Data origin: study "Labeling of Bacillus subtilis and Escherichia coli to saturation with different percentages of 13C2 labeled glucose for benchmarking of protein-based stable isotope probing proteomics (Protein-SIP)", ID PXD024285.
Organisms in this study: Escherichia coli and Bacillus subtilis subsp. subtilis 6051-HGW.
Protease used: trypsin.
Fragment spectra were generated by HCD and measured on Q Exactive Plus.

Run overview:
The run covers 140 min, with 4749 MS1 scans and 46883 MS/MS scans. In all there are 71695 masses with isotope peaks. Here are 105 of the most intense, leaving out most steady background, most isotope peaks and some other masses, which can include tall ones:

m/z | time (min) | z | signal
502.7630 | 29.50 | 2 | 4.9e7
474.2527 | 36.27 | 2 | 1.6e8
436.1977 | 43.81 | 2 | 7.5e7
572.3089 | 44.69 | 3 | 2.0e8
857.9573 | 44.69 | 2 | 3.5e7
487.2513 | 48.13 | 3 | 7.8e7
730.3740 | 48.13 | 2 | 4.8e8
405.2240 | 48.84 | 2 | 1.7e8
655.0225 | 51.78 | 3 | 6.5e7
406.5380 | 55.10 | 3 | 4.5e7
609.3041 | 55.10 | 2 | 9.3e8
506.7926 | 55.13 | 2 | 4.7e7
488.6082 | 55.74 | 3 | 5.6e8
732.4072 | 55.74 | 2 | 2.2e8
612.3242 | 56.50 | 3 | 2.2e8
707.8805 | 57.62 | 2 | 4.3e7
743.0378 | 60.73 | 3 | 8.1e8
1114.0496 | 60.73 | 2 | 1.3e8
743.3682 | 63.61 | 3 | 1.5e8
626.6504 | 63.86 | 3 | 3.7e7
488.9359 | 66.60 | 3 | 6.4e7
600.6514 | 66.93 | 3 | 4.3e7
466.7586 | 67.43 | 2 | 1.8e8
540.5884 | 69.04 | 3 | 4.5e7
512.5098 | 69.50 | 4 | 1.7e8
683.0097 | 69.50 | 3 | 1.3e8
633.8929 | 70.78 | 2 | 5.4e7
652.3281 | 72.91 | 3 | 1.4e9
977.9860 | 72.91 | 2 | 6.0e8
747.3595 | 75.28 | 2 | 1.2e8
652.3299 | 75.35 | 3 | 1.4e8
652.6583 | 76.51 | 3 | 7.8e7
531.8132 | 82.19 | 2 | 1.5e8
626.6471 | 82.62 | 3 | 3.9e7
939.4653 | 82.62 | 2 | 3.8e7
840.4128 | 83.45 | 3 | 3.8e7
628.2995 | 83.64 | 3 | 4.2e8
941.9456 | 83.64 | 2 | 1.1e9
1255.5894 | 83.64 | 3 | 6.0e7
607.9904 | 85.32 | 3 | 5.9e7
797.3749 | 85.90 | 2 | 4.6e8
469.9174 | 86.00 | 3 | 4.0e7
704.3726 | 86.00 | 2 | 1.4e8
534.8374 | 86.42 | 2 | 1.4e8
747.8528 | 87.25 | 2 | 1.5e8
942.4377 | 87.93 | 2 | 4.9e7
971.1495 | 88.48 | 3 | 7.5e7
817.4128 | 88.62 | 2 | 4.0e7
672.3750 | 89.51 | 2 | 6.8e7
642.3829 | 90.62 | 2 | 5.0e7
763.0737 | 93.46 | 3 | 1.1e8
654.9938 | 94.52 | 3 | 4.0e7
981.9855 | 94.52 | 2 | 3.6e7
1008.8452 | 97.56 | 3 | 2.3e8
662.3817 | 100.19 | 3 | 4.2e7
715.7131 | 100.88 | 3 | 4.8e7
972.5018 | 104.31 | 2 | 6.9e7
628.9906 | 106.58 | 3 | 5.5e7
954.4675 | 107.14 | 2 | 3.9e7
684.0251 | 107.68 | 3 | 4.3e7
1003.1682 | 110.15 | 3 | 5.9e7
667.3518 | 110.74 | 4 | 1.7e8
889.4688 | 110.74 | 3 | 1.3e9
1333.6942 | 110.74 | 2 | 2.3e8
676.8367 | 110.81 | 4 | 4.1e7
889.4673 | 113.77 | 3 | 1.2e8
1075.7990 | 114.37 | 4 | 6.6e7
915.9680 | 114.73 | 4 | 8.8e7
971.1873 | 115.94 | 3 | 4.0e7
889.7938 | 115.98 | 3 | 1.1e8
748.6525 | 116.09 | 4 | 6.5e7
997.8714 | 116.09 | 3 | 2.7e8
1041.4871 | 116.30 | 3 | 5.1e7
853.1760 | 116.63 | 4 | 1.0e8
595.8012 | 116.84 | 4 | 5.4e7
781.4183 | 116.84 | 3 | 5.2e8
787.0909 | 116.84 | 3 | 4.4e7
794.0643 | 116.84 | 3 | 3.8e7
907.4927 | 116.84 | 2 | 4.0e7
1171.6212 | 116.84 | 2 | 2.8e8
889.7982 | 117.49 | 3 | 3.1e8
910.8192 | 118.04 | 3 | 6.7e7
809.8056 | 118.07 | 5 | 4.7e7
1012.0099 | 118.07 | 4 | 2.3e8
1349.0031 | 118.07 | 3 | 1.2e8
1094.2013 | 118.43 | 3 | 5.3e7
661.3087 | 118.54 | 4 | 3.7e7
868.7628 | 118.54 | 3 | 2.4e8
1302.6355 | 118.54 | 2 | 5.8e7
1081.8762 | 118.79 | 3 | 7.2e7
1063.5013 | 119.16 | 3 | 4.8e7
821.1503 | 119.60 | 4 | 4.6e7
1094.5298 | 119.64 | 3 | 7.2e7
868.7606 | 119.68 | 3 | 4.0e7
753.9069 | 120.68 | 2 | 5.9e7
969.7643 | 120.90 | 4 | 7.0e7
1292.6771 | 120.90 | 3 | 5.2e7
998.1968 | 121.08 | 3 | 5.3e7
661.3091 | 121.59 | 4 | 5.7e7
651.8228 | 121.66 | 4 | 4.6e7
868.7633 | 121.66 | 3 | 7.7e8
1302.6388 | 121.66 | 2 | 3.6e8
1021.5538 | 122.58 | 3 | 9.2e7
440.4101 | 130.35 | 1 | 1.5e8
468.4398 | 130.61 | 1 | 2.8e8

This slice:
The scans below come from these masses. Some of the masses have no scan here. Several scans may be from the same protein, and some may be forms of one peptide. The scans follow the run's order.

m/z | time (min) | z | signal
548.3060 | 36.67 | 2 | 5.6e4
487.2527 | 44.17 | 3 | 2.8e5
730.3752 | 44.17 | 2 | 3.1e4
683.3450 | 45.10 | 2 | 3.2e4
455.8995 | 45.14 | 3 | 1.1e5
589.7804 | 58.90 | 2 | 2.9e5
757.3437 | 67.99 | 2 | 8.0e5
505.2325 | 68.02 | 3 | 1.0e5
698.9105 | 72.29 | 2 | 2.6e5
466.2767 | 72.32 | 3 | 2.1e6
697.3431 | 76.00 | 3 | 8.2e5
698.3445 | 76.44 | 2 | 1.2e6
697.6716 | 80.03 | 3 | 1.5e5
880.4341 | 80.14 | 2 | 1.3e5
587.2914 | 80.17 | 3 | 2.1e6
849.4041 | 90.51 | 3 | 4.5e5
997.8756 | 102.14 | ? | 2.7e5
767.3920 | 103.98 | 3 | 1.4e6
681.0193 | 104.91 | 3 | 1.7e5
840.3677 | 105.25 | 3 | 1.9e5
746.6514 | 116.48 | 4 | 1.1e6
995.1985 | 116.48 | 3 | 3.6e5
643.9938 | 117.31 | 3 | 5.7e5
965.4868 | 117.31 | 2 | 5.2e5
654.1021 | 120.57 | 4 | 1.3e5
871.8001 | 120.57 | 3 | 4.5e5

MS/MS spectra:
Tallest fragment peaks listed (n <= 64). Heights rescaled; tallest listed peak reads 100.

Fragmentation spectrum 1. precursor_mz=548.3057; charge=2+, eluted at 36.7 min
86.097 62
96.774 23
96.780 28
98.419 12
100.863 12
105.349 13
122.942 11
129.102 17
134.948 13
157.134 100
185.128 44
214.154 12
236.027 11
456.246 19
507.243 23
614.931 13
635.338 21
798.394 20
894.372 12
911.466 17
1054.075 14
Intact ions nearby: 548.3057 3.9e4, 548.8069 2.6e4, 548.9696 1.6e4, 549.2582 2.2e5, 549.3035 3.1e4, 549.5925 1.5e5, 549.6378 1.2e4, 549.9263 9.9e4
Likeliest peptide: AILYKGESSK (90%)
Fragment matches: Imm-L/I at 86.097, y1-18 at 129.102, a2 at 157.134, b2 at 185.128, y8(2+) at 456.246, y5 at 507.243, y6 at 635.338, y7 at 798.394, y8 at 911.466

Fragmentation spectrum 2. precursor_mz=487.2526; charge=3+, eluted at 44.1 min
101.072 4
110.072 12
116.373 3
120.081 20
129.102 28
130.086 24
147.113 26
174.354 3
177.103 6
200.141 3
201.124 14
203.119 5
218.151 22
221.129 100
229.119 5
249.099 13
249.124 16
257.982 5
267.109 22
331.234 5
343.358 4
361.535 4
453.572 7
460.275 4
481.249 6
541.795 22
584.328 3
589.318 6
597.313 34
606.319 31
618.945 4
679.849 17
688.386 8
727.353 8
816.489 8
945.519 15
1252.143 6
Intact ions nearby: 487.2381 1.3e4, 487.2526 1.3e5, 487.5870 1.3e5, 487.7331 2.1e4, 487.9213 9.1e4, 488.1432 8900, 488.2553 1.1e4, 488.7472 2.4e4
Likeliest peptide: TFEHEKVEELAK (99%)
Fragment matches: Imm-H at 110.072, Imm-F at 120.081, y1-18 at 129.102, y1-17 at 130.086, y1 at 147.113, y2-18 at 200.141, y2-17 at 201.124, y2 at 218.151, a2 at 221.129, int. VE at 229.119, int. EH-18 at 249.099, b2 at 249.124, int. EH at 267.109, y3 at 331.234, y9(3+) at 361.535, y11(3+) at 453.572, y4 at 460.275, parent-18(3+) at 481.249, y9(2+) at 541.795, y5 at 589.318, y10-18(2+) at 597.313, y10(2+) at 606.319, y11(2+) at 679.849, y6 at 688.386, y7 at 816.489, y8 at 945.519

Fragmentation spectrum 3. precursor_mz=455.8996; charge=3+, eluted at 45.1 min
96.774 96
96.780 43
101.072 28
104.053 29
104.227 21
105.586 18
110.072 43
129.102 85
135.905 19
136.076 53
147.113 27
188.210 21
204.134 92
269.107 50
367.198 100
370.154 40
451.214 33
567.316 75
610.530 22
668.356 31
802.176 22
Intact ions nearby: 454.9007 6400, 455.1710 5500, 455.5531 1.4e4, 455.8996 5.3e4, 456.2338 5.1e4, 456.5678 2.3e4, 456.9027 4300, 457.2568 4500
Likeliest peptide: MHTVTQTSLYGK (99%)
Fragment matches: Imm-Q at 101.072, Imm-M at 104.053, Imm-H at 110.072, y1-18 at 129.102, Imm-Y at 136.076, y1 at 147.113, y2 at 204.134, b2 at 269.107, y3 at 367.198, b3 at 370.154, b4-18 at 451.214, y5 at 567.316, y6 at 668.356

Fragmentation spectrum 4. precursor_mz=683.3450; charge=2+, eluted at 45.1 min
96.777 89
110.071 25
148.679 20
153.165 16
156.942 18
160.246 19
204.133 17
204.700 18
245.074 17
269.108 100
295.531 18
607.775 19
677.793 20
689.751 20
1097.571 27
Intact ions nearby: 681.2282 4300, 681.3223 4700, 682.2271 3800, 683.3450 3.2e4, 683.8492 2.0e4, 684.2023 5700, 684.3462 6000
Likeliest peptide: MHTVTQTSLYGK (60%); else something else (40%)
Fragment matches: Imm-H at 110.071, y2 at 204.133, b2 at 269.108, y10 at 1097.571

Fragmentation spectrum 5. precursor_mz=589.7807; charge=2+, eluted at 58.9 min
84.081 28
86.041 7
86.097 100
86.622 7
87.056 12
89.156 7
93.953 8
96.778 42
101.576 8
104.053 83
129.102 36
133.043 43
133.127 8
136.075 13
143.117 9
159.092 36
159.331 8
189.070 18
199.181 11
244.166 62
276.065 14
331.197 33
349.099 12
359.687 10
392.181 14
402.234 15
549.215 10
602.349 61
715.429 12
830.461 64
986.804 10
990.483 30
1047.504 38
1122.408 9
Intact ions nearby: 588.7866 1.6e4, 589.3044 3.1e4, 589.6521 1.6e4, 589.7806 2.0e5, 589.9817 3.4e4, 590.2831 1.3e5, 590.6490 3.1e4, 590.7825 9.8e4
Likeliest peptide: MGC(cam)DISIASPK (99%)
Fragment matches: Imm-K-17 at 84.081, Imm-L/I at 86.097, Imm-M at 104.053, y1-18 at 129.102, Imm-C(cam) at 133.043, b2 at 189.070, y2 at 244.166, int. C(cam)D at 276.065, y3 at 331.197, b3 at 349.099, y4 at 402.234, y6 at 602.349, y7 at 715.429, y8 at 830.461, y9 at 990.483, y10 at 1047.504

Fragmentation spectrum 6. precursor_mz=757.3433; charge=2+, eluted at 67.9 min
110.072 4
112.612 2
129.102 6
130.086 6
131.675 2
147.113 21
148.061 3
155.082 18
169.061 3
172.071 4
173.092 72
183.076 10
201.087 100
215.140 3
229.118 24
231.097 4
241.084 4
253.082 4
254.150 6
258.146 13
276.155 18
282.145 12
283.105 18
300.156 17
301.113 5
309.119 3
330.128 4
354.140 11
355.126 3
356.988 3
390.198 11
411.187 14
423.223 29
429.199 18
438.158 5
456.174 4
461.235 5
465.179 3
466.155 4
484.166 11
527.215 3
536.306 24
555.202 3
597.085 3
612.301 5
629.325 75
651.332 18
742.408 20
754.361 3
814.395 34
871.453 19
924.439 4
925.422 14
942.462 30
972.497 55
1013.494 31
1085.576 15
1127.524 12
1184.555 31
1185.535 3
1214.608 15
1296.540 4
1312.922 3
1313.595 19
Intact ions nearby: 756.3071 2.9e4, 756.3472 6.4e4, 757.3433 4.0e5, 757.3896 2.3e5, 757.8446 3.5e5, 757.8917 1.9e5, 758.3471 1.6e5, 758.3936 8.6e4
Likeliest peptide: AEEGNAQYDLFEK (99%)
Fragment matches: y1-18 at 129.102, y1-17 at 130.086, y1 at 147.113, int. GN at 172.071, a2 at 173.092, b2-18 at 183.076, b2 at 201.087, int. DL at 229.118, y2-18 at 258.146, y2 at 276.155, int. EGN-18 at 283.105, int. EGN at 301.113, b3 at 330.128, y3 at 423.223, b5-17 at 484.166, y4 at 536.306, b6-17 at 555.202, y5 at 651.332, y6 at 814.395, y7-18 at 924.439, y7-17 at 925.422, y7 at 942.462, y8 at 1013.494, y9 at 1127.524, y10 at 1184.555, y11 at 1313.595
Probable second peptide in the scan: EAVEITEIPAANEK/2 at m/z 757.39, with b3 at 300.156, y3 at 390.198, b4 at 429.199, y4 at 461.235, y6 at 629.325, y7 at 742.408, y8 at 871.453, y9 at 972.497, y10 at 1085.576

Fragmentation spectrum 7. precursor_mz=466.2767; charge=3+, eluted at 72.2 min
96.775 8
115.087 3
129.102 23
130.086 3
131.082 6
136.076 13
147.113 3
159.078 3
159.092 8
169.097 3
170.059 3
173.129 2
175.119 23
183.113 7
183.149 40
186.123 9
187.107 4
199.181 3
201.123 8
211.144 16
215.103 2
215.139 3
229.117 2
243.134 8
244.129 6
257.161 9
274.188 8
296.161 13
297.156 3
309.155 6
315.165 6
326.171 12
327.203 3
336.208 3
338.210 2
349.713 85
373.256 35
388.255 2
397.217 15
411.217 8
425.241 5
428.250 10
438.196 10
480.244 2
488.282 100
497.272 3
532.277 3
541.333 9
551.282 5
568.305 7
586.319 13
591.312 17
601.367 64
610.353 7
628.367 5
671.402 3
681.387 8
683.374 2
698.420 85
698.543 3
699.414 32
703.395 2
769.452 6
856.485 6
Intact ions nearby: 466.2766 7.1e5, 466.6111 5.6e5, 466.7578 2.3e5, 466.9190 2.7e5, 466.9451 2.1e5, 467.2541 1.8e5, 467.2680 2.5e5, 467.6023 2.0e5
Likeliest peptide: GKELLSAPLDVVR (99%)
Fragment matches: int. SA-28 at 131.082, int. SA at 159.078, b2-17 at 169.097, int. LS-28 at 173.129, y1 at 175.119, int. LS-18 at 183.113, int. PL-28 at 183.149, b2 at 186.123, int. DV-28 at 187.107, int. LS at 201.123, int. PL at 211.144, int. DV at 215.103, int. EL-28 at 215.139, int. LD at 229.117, int. EL at 243.134, y2-17 at 257.161, y2 at 274.188, b3-18 at 297.156, b3 at 315.165, int. PLD at 326.171, y6(2+) at 349.713, y3 at 373.256, int. PLDV at 425.241, b4 at 428.250, y4 at 488.282, b5 at 541.333, y5 at 601.367, b6-18 at 610.353, b6 at 628.367, b7-18 at 681.387, y6 at 698.420, y7 at 769.452, y8 at 856.485

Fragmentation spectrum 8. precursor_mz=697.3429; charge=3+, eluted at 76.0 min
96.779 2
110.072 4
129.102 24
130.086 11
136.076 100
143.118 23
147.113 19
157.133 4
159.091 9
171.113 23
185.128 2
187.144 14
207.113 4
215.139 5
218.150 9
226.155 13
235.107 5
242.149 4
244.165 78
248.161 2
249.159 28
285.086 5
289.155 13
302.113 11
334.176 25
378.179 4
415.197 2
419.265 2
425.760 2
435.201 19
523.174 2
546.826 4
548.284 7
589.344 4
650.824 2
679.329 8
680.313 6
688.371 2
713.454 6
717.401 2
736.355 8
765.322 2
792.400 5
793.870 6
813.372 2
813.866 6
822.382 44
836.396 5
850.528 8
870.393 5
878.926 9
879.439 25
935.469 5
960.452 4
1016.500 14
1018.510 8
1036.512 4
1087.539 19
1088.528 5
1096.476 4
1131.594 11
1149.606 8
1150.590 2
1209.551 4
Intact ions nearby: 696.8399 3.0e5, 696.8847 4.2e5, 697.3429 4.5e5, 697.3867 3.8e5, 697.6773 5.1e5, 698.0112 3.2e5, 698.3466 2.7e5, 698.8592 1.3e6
Likeliest peptide: VAYIGDGNNVAHSLMIGC(cam)AK (99%)
Fragment matches: Imm-H at 110.072, y1-18 at 129.102, y1-17 at 130.086, Imm-Y at 136.076, a2 at 143.118, y1 at 147.113, b2 at 171.113, int. AY-28 at 207.113, y2 at 218.150, int. AY at 235.107, b3 at 334.176, y3 at 378.179, y4 at 435.201, y5 at 548.284, y12(2+) at 650.824, y6 at 679.329, y14(2+) at 736.355, y7 at 792.400, y15(2+) at 793.870, y16-18(2+) at 813.372, y16-17(2+) at 813.866, y16(2+) at 822.382, y17(2+) at 878.926, y8 at 879.439, y18(2+) at 960.452, y9 at 1016.500, y10 at 1087.539
Probable second peptide in the scan: WDLQHGVVTIPK/2 at m/z 696.88, with y2 at 244.165, b2 at 302.113, b3 at 415.197, b5 at 680.313, y7 at 713.454, b8 at 935.469, b9 at 1036.512, b10 at 1149.606

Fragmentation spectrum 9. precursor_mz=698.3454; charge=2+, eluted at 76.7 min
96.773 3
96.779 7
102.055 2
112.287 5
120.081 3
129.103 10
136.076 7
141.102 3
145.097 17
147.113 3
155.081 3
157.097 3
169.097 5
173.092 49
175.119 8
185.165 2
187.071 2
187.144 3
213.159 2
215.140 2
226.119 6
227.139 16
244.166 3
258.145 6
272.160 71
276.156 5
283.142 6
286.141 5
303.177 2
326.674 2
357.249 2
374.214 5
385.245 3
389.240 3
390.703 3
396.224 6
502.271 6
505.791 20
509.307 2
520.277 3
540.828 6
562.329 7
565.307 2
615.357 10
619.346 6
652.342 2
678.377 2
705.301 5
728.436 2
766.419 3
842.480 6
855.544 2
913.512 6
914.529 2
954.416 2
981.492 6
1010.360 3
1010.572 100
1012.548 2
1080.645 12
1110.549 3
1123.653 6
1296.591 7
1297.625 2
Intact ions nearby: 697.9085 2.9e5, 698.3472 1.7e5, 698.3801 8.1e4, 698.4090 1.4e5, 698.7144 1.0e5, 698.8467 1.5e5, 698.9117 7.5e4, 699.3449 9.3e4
Likeliest peptide: VGEENTFVMLEK (90%)
Fragment matches: Imm-E at 102.055, Imm-F at 120.081, a2 at 129.103, y1 at 147.113, b2 at 157.097, a3 at 258.145, y2 at 276.156, b3 at 286.141, y3 at 389.240, y4-18 at 502.271, y4 at 520.277, y5 at 619.346, y6 at 766.419, y8 at 981.492, y9 at 1110.549, y11 at 1296.591
Probable second peptide in the scan: TAVLPANLIQAQR/2 at m/z 697.91, with b2 at 173.092, y1 at 175.119, b3 at 272.160, y2 at 303.177, y3 at 374.214, b4 at 385.245, y5 at 615.357, y6 at 728.436, y7 at 842.480, y9 at 1010.572, y10 at 1123.653

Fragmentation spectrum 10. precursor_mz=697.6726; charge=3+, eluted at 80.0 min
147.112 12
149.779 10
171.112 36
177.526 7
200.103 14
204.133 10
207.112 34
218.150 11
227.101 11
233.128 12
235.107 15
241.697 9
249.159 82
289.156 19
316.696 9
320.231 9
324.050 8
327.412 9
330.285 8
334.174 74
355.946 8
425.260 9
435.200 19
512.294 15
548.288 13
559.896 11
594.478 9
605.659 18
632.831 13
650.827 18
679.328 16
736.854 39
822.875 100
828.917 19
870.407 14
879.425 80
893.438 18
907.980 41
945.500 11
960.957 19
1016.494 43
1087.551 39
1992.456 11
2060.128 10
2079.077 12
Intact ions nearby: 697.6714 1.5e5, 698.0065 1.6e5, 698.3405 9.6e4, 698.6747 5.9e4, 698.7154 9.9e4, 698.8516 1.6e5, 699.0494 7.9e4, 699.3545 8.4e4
Compared with scan 8, the neutral mass is about 0.99 Da heavier. Shared peaks include that scan's y2, y4, y5, y6, y8, y9, y10 and y12(2+). Moved by the same mass, divided by the ion's charge: scan 8's y14(2+) to 736.854, y16(2+) to 822.875, y18(2+) to 960.957.
Likeliest peptide: VAYIGDGN(deam)NVAHSLMIGC(cam)AK (90%)
Fragment matches: y1 at 147.112, b2 at 171.112, int. AY-28 at 207.112, y2 at 218.150, int. AY at 235.107, b3 at 334.174, y4 at 435.200, y5 at 548.288, y12(2+) at 650.827, y6 at 679.328, y14(2+) at 736.854, y16(2+) at 822.875, b16(2+) at 828.917, y17-18(2+) at 870.407, y8 at 879.425, y18(2+) at 960.957, y9 at 1016.494, y10 at 1087.551

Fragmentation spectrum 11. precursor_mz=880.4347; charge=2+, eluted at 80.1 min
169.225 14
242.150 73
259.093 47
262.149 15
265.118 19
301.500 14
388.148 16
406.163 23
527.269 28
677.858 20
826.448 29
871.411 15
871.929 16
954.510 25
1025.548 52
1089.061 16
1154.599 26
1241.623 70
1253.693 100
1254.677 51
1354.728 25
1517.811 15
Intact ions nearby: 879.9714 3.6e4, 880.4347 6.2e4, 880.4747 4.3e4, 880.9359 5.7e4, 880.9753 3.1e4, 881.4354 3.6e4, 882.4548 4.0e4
Likeliest peptide: EEFLSEAQSLVQHSR (99%)
Fragment matches: b2 at 259.093, y2 at 262.149, b3-18 at 388.148, b3 at 406.163, y4 at 527.269, y12(2+) at 677.858, y7 at 826.448, parent-17(2+) at 871.929, y8 at 954.510, y9 at 1025.548, y10 at 1154.599, y11 at 1241.623, y12 at 1354.728

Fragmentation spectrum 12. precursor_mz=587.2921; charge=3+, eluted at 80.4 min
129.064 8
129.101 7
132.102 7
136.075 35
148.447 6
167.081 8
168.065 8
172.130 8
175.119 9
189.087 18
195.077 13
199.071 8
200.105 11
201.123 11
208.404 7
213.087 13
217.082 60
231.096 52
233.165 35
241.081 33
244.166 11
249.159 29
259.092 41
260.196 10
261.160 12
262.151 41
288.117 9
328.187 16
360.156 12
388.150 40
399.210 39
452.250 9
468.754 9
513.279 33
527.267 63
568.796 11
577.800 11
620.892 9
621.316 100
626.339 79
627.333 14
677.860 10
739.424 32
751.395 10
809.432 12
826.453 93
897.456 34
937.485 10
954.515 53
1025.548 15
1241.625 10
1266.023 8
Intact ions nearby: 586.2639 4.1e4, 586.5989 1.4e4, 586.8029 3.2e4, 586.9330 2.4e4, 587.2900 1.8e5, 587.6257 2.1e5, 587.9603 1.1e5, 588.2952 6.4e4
Same neutral mass as scan 11, at another charge and at about the same time. The peaks in common include scan 11's b2, y2, y4, y7, y8, y9, y11 and y12(2+).
Likeliest peptide: EEFLSEAQSLVQHSR (99%)
Fragment matches: y1 at 175.119, int. SE-28 at 189.087, int. SE-18 at 199.071, int. AQ at 200.105, int. LS at 201.123, int. SE at 217.082, a2 at 231.096, int. FL-28 at 233.165, b2-18 at 241.081, b2 at 259.092, int. FL at 261.160, y2 at 262.151, int. SEA at 288.117, b3-18 at 388.150, y3 at 399.210, y8-18(2+) at 468.754, y9(2+) at 513.279, y4 at 527.267, y10-18(2+) at 568.796, y10(2+) at 577.800, y11(2+) at 621.316, y5 at 626.339, y12(2+) at 677.860, y6 at 739.424, y13(2+) at 751.395, y7-17 at 809.432, y7 at 826.453, y8-17 at 937.485, y8 at 954.515, y9 at 1025.548, y11 at 1241.625

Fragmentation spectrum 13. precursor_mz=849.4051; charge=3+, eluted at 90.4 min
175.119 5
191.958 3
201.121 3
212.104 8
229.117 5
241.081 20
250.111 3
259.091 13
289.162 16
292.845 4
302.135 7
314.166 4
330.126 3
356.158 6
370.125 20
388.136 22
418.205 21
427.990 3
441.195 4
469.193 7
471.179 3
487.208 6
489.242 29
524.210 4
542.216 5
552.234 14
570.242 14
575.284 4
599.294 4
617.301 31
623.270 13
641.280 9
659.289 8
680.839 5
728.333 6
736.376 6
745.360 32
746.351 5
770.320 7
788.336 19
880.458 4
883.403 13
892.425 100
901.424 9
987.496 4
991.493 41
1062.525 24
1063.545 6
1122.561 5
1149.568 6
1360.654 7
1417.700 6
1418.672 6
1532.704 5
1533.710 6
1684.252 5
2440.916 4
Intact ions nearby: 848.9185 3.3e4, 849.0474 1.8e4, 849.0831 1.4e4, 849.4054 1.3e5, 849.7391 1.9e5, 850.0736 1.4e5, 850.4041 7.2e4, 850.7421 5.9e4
Likeliest peptide: EEEVTAEIIDGPNSAVFQQAENR (99%)
Fragment matches: y1 at 175.119, int. PN at 212.104, int. EV at 229.117, b2-18 at 241.081, b2 at 259.091, y2 at 289.162, int. TAE at 302.135, int. GPNS at 356.158, b3-18 at 370.125, b3 at 388.136, y3 at 418.205, b4-18 at 469.193, b4 at 487.208, y4 at 489.242, b5-18 at 570.242, y10(2+) at 575.284, y5-18 at 599.294, y5 at 617.301, b6-18 at 641.280, b6 at 659.289, y12(2+) at 680.839, y6-17 at 728.333, y6 at 745.360, b7-18 at 770.320, b7 at 788.336, b8-18 at 883.403, y7 at 892.425, b8 at 901.424, y8 at 991.493, y9 at 1062.525, y10 at 1149.568, y12 at 1360.654, y13 at 1417.700, y14 at 1532.704, y14 isotope at 1533.710

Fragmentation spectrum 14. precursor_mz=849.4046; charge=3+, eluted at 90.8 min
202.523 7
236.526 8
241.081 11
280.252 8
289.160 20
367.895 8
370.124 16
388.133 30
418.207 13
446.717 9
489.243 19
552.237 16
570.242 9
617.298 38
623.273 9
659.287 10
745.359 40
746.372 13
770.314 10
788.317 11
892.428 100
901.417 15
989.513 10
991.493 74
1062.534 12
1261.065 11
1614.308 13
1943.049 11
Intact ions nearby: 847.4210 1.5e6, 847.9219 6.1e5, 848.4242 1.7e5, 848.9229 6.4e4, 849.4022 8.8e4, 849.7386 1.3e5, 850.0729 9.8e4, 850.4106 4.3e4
Same precursor as scan 13 and at about the same time. Recurring here: that scan's y2, y3, y4, y5, y6, y7, y8 and y9.
Likeliest peptide: EEEVTAEIIDGPNSAVFQQAENR (99%)
Fragment matches: b2-18 at 241.081, y2 at 289.160, b3-18 at 370.124, b3 at 388.133, y3 at 418.207, y7(2+) at 446.717, y4 at 489.243, b5-18 at 570.242, y5 at 617.298, b6 at 659.287, y6 at 745.359, b7-18 at 770.314, b7 at 788.317, y7 at 892.428, b8 at 901.417, y8 at 991.493, y9 at 1062.534

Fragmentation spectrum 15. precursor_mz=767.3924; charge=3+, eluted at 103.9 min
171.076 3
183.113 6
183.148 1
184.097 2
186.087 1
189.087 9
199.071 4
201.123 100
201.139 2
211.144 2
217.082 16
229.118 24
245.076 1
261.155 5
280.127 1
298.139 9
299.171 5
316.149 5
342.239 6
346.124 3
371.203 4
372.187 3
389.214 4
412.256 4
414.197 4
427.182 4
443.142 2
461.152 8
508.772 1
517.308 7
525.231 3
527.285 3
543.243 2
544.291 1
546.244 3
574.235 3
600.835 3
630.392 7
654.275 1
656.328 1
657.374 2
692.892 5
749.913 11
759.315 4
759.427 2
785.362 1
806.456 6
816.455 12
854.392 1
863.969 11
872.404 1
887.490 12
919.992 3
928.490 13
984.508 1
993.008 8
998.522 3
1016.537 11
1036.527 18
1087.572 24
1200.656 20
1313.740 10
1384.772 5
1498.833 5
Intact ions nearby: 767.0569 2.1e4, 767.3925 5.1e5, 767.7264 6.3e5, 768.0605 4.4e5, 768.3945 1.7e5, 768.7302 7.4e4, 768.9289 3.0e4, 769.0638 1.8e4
Likeliest peptide: DLSEEDINALLAEAGELKQNK (99%)
Fragment matches: int. NA at 186.087, int. SE-28 at 189.087, int. SE-18 at 199.071, a2 at 201.123, int. SE at 217.082, b2 at 229.118, int. ED at 245.076, y2 at 261.155, b3-18 at 298.139, int. INA at 299.171, b3 at 316.149, int. SEE at 346.124, y3-18 at 371.203, y3-17 at 372.187, y3 at 389.214, int. INAL at 412.256, int. DINA at 414.197, b4-18 at 427.182, int. SEED at 461.152, y9(2+) at 508.772, y4 at 517.308, y10(2+) at 544.291, b5 at 574.235, y11(2+) at 600.835, y5 at 630.392, y12(2+) at 657.374, y13(2+) at 692.892, y14(2+) at 749.913, y6 at 759.427, y15(2+) at 806.456, y7 at 816.455, y16(2+) at 863.969, y8 at 887.490, y17(2+) at 928.490, y18(2+) at 993.008, y9-18 at 998.522, y9 at 1016.537, y19(2+) at 1036.527, y10 at 1087.572, y11 at 1200.656, y12 at 1313.740, y13 at 1384.772, y14 at 1498.833

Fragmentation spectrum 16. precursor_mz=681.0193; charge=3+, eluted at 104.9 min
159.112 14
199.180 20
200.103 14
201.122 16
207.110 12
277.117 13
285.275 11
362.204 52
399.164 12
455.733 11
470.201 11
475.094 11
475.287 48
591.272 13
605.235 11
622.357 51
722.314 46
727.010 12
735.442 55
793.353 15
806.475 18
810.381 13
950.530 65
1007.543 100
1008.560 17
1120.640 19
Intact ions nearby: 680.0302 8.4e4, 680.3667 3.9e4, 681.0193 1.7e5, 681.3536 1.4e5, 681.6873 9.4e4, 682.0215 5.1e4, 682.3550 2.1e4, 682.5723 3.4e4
Likeliest peptide: VSFEAGMAQLGGSALFLSQK (99%)
Fragment matches: a2 at 159.112, int. AQ at 200.103, int. LS at 201.122, int. FE at 277.117, y3 at 362.204, y4 at 475.287, b6 at 591.272, y5 at 622.357, b7 at 722.314, y6 at 735.442, b8 at 793.353, y7 at 806.475, y9 at 950.530, y10 at 1007.543, y11 at 1120.640

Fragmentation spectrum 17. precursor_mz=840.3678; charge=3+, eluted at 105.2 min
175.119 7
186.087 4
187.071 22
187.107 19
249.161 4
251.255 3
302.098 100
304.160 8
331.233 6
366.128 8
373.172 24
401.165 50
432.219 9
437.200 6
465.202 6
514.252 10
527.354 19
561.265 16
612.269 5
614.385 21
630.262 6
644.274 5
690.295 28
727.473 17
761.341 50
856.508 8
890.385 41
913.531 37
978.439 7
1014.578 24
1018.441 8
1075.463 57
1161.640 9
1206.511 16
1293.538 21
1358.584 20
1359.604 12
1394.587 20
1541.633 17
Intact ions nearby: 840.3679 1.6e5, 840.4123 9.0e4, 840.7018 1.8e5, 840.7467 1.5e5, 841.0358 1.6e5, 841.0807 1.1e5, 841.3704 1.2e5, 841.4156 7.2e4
Likeliest peptide: DADVIYSDVFTSMGQEAEEQER (99%)
Fragment matches: y1 at 175.119, int. GQ at 186.087, b2 at 187.071, b3 at 302.098, y2 at 304.160, int. YSD at 366.128, a4 at 373.172, b4 at 401.165, y3 at 432.219, b5 at 514.252, y4 at 561.265, y6 at 761.341, y7 at 890.385, b9 at 978.439, y8 at 1018.441, y9 at 1075.463, y10 at 1206.511, y11 at 1293.538, y12 at 1394.587
Probable second peptide in the scan: VGAQNMHFEESGAFTGEISPVALK/3 at m/z 840.41, with y3 at 331.233, y5 at 527.354, y6 at 614.385, y7 at 727.473, y8 at 856.508, y9 at 913.531, y10 at 1014.578, b13 at 1358.584

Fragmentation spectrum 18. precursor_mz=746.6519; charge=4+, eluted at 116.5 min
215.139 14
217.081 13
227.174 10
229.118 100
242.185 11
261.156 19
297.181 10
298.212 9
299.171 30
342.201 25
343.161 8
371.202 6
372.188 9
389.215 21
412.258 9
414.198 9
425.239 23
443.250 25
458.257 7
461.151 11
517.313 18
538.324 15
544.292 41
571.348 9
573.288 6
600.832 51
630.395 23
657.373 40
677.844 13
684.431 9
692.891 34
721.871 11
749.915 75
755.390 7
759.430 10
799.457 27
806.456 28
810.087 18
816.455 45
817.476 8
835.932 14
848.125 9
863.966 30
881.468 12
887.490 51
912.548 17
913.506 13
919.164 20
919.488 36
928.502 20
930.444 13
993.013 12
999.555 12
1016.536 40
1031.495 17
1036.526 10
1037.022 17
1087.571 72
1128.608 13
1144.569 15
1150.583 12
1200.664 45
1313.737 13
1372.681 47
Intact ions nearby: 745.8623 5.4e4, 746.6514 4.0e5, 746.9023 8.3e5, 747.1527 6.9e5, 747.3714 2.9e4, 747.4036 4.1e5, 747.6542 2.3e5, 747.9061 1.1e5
Relative to scan 15, this peptide measures about 683.42 Da heavier. Shared peaks include that scan's y12(2+), y13(2+), y14(2+), y15(2+), y16(2+), y17(2+), y18(2+) and y19(2+). Moved by the same mass: scan 15's b3 to 999.555 (b9 here).
Likeliest peptide: DLLTLKDLSEEDINALLAEAGELKQNK (99%)
Fragment matches: int. LT at 215.139, int. SE at 217.081, int. LL at 227.174, b2 at 229.118, int. LK at 242.185, y2 at 261.156, int. ALL at 298.212, int. INA at 299.171, b3 at 342.201, int. DIN at 343.161, y3-18 at 371.202, y3-17 at 372.188, y3 at 389.215, int. INAL at 412.258, int. DINA at 414.198, b4-18 at 425.239, b4 at 443.250, int. TLKD at 458.257, int. SEED at 461.151, y4 at 517.313, b5-18 at 538.324, y10(2+) at 544.292, y11(2+) at 600.832, y5 at 630.395, y12(2+) at 657.373, b12-18(2+) at 677.844, b6 at 684.431, y13(2+) at 692.891, y14(2+) at 749.915, y6 at 759.430, b7 at 799.457, y15(2+) at 806.456, y22(3+) at 810.087, y7 at 816.455, b15(2+) at 835.932, y16(2+) at 863.966, y24(3+) at 881.468, y8 at 887.490, b8 at 912.548, y25(3+) at 919.164, y17-18(2+) at 919.488, y17(2+) at 928.502, y18(2+) at 993.013, b9 at 999.555, y9 at 1016.536, y19(2+) at 1036.526, y19(2+) isotope at 1037.022, y10 at 1087.571, b10 at 1128.608, y21(2+) at 1150.583, y11 at 1200.664, y12 at 1313.737, b12 at 1372.681

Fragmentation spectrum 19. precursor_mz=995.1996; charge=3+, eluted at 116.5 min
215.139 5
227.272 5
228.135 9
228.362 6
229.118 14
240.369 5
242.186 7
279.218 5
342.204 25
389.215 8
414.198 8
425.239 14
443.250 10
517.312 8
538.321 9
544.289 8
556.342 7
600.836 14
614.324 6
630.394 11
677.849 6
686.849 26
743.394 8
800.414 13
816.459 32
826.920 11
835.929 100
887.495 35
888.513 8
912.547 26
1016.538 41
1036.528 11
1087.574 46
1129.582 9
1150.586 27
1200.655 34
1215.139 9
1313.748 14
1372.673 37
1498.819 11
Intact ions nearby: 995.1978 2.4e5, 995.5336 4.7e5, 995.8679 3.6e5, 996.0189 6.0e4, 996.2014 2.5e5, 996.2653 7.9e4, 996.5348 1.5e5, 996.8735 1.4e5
The same neutral mass as scan 18, in a different charge state and at about the same time. Recurring here: scan 18's y9, y10, y10(2+), y11, y11(2+), y12, y19(2+) and y21(2+).
Likeliest peptide: DLLTLKDLSEEDINALLAEAGELKQNK (99%)
Fragment matches: int. LT at 215.139, int. IN at 228.135, b2 at 229.118, int. LK at 242.186, b3 at 342.204, y3 at 389.215, int. DINA at 414.198, b4-18 at 425.239, b4 at 443.250, y4 at 517.312, b5-18 at 538.321, y10(2+) at 544.289, b5 at 556.342, y11(2+) at 600.836, y5 at 630.394, b12-18(2+) at 677.849, b12(2+) at 686.849, b13(2+) at 743.394, b14(2+) at 800.414, y7 at 816.459, b15-18(2+) at 826.920, b15(2+) at 835.929, y8 at 887.495, b8 at 912.547, y9 at 1016.538, y19(2+) at 1036.528, y10 at 1087.574, y21(2+) at 1150.586, y11 at 1200.655, y12 at 1313.748, b12 at 1372.673, y14 at 1498.819

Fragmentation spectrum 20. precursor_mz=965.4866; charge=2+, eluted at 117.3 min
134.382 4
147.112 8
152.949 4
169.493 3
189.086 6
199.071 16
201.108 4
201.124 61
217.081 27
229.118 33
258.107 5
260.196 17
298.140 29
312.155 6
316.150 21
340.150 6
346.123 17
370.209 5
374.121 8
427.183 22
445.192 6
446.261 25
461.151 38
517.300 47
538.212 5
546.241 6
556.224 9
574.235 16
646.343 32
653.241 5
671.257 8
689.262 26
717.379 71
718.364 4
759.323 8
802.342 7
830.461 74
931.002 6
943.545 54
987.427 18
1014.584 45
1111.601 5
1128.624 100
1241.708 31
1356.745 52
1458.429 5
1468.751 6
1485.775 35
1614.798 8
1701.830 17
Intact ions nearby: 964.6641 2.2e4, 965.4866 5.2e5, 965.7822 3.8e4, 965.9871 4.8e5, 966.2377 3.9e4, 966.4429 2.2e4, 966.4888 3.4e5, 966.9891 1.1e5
Compared with scan 15, this peptide measures about 370.20 Da lighter. Recurring here: that scan's b2, b3 and b5. Moved by the same mass: scan 15's y4 to 147.112 (y1 here), y5 to 260.196 (y2 here), y7 to 446.261 (y4 here), y8 to 517.300 (y5 here), y9 to 646.343 (y6 here).
Likeliest peptide: DLSEEDINALLAEAGELK (99%)
Fragment matches: y1 at 147.112, int. SE-28 at 189.086, int. SE-18 at 199.071, a2 at 201.124, int. SE at 217.081, b2 at 229.118, int. EAG at 258.107, y2 at 260.196, b3-18 at 298.140, b3 at 316.150, int. SEE at 346.123, int. EED at 374.121, b4-18 at 427.183, b4 at 445.192, y4 at 446.261, int. SEED at 461.151, y5 at 517.300, a5 at 546.241, b5-18 at 556.224, b5 at 574.235, y6 at 646.343, b6-18 at 671.257, b6 at 689.262, y7 at 717.379, b7 at 802.342, y8 at 830.461, y9 at 943.545, b9 at 987.427, y10 at 1014.584, y11-17 at 1111.601, y11 at 1128.624, y12 at 1241.708, y13 at 1356.745, y14-17 at 1468.751, y14 at 1485.775

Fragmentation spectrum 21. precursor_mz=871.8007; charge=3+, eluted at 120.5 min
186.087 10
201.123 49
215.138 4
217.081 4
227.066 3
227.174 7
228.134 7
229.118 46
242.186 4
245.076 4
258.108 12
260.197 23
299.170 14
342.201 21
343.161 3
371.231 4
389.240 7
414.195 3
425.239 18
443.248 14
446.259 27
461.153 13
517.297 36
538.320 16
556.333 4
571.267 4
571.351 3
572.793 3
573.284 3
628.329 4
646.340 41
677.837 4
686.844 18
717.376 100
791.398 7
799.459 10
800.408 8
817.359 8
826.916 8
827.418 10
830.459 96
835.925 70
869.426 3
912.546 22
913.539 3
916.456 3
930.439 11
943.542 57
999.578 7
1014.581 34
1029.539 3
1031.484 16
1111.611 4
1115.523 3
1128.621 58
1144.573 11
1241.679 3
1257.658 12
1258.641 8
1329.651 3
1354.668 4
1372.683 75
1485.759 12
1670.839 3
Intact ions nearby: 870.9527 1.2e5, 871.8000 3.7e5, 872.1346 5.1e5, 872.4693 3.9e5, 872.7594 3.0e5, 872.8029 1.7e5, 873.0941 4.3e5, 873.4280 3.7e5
Against scan 19, this peptide measures about 370.20 Da lighter. Recurring here: scan 19's b3, b4, b5, b8, b12, b12(2+), b14(2+) and b15(2+). Moved by the same mass: that scan's y5 to 260.197 (y2 here), y7 to 446.259 (y4 here), y8 to 517.297 (y5 here), y9 to 646.340 (y6 here), y10 to 717.376 (y7 here).
Likeliest peptide: DLLTLKDLSEEDINALLAEAGELK (99%)
Fragment matches: int. NA at 186.087, a2 at 201.123, int. LT at 215.138, int. SE at 217.081, int. ED-18 at 227.066, int. LL at 227.174, int. IN at 228.134, b2 at 229.118, y2-18 at 242.186, int. ED at 245.076, int. EAG at 258.108, y2 at 260.197, int. INA at 299.170, b3 at 342.201, int. DIN at 343.161, y3-18 at 371.231, y3 at 389.240, int. DINA at 414.195, b4-18 at 425.239, b4 at 443.248, y4 at 446.259, int. SEED at 461.153, y5 at 517.297, b5-18 at 538.320, b5 at 556.333, y6-18 at 628.329, y6 at 646.340, b12-18(2+) at 677.837, b12(2+) at 686.844, y7 at 717.376, b14-18(2+) at 791.398, b7 at 799.459, b14(2+) at 800.408, b15-18(2+) at 826.916, b15-17(2+) at 827.418, y8 at 830.459, b15(2+) at 835.925, b8 at 912.546, y9 at 943.542, b9 at 999.578, y10 at 1014.581, y19(2+) at 1029.539, y11-17 at 1111.611, b10 at 1128.621, b11 at 1257.658, b12-18 at 1354.668, b12 at 1372.683, b13 at 1485.759, b15 at 1670.839

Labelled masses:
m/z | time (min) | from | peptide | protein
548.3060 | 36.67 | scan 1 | AILYKGESSK | argF
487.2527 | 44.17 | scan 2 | TFEHEKVEELAK | argF
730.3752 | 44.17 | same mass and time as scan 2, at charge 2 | TFEHEKVEELAK | argF
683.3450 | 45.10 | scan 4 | MHTVTQTSLYGK (uncertain) | argF, if the peptide is right
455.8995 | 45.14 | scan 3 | MHTVTQTSLYGK | argF
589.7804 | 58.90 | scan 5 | MGC(cam)DISIASPK | argF
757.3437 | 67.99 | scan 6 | AEEGNAQYDLFEK | ycnE
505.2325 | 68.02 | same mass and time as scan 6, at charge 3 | AEEGNAQYDLFEK | ycnE
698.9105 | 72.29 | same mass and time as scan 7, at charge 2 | GKELLSAPLDVVR | ycnE
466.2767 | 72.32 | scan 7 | GKELLSAPLDVVR | ycnE
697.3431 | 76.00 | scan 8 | VAYIGDGNNVAHSLMIGC(cam)AK | argF
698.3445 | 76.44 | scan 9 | VGEENTFVMLEK | ycnE
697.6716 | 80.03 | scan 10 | VAYIGDGN(deam)NVAHSLMIGC(cam)AK | argF
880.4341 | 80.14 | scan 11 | EEFLSEAQSLVQHSR | ycnE
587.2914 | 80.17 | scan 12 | EEFLSEAQSLVQHSR | ycnE
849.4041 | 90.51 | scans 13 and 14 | EEEVTAEIIDGPNSAVFQQAENR | argF
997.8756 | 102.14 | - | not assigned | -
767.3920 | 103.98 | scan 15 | DLSEEDINALLAEAGELKQNK | argF
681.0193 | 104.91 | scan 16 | VSFEAGMAQLGGSALFLSQK | argF
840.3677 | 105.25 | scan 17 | DADVIYSDVFTSMGQEAEEQER | argF
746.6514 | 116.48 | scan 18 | DLLTLKDLSEEDINALLAEAGELKQNK | argF
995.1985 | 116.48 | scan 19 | DLLTLKDLSEEDINALLAEAGELKQNK | argF
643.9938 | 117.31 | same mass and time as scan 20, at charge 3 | DLSEEDINALLAEAGELK | argF
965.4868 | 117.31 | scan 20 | DLSEEDINALLAEAGELK | argF
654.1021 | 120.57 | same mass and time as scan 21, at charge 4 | DLLTLKDLSEEDINALLAEAGELK | argF
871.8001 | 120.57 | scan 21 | DLLTLKDLSEEDINALLAEAGELK | argF

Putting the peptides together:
- Scans 1, 2, 3, 5, 8, 10, 13, 14, 15, 16, 17, 18, 19, 20 and 21: 12 peptides of Ornithine carbamoyltransferase (argF, P18186). These scans cover residues 1-39, 62-81, 109-120, 158-188, 223-244, 276-298 and 308-317 of its 319 residues. Scan 4 may belong here too.
- Scans 6, 7, 9, 11 and 12: 4 peptides of Putative monooxygenase YcnE (ycnE, P94425). These scans cover residues 16-55 and 78-90 of its 95 residues.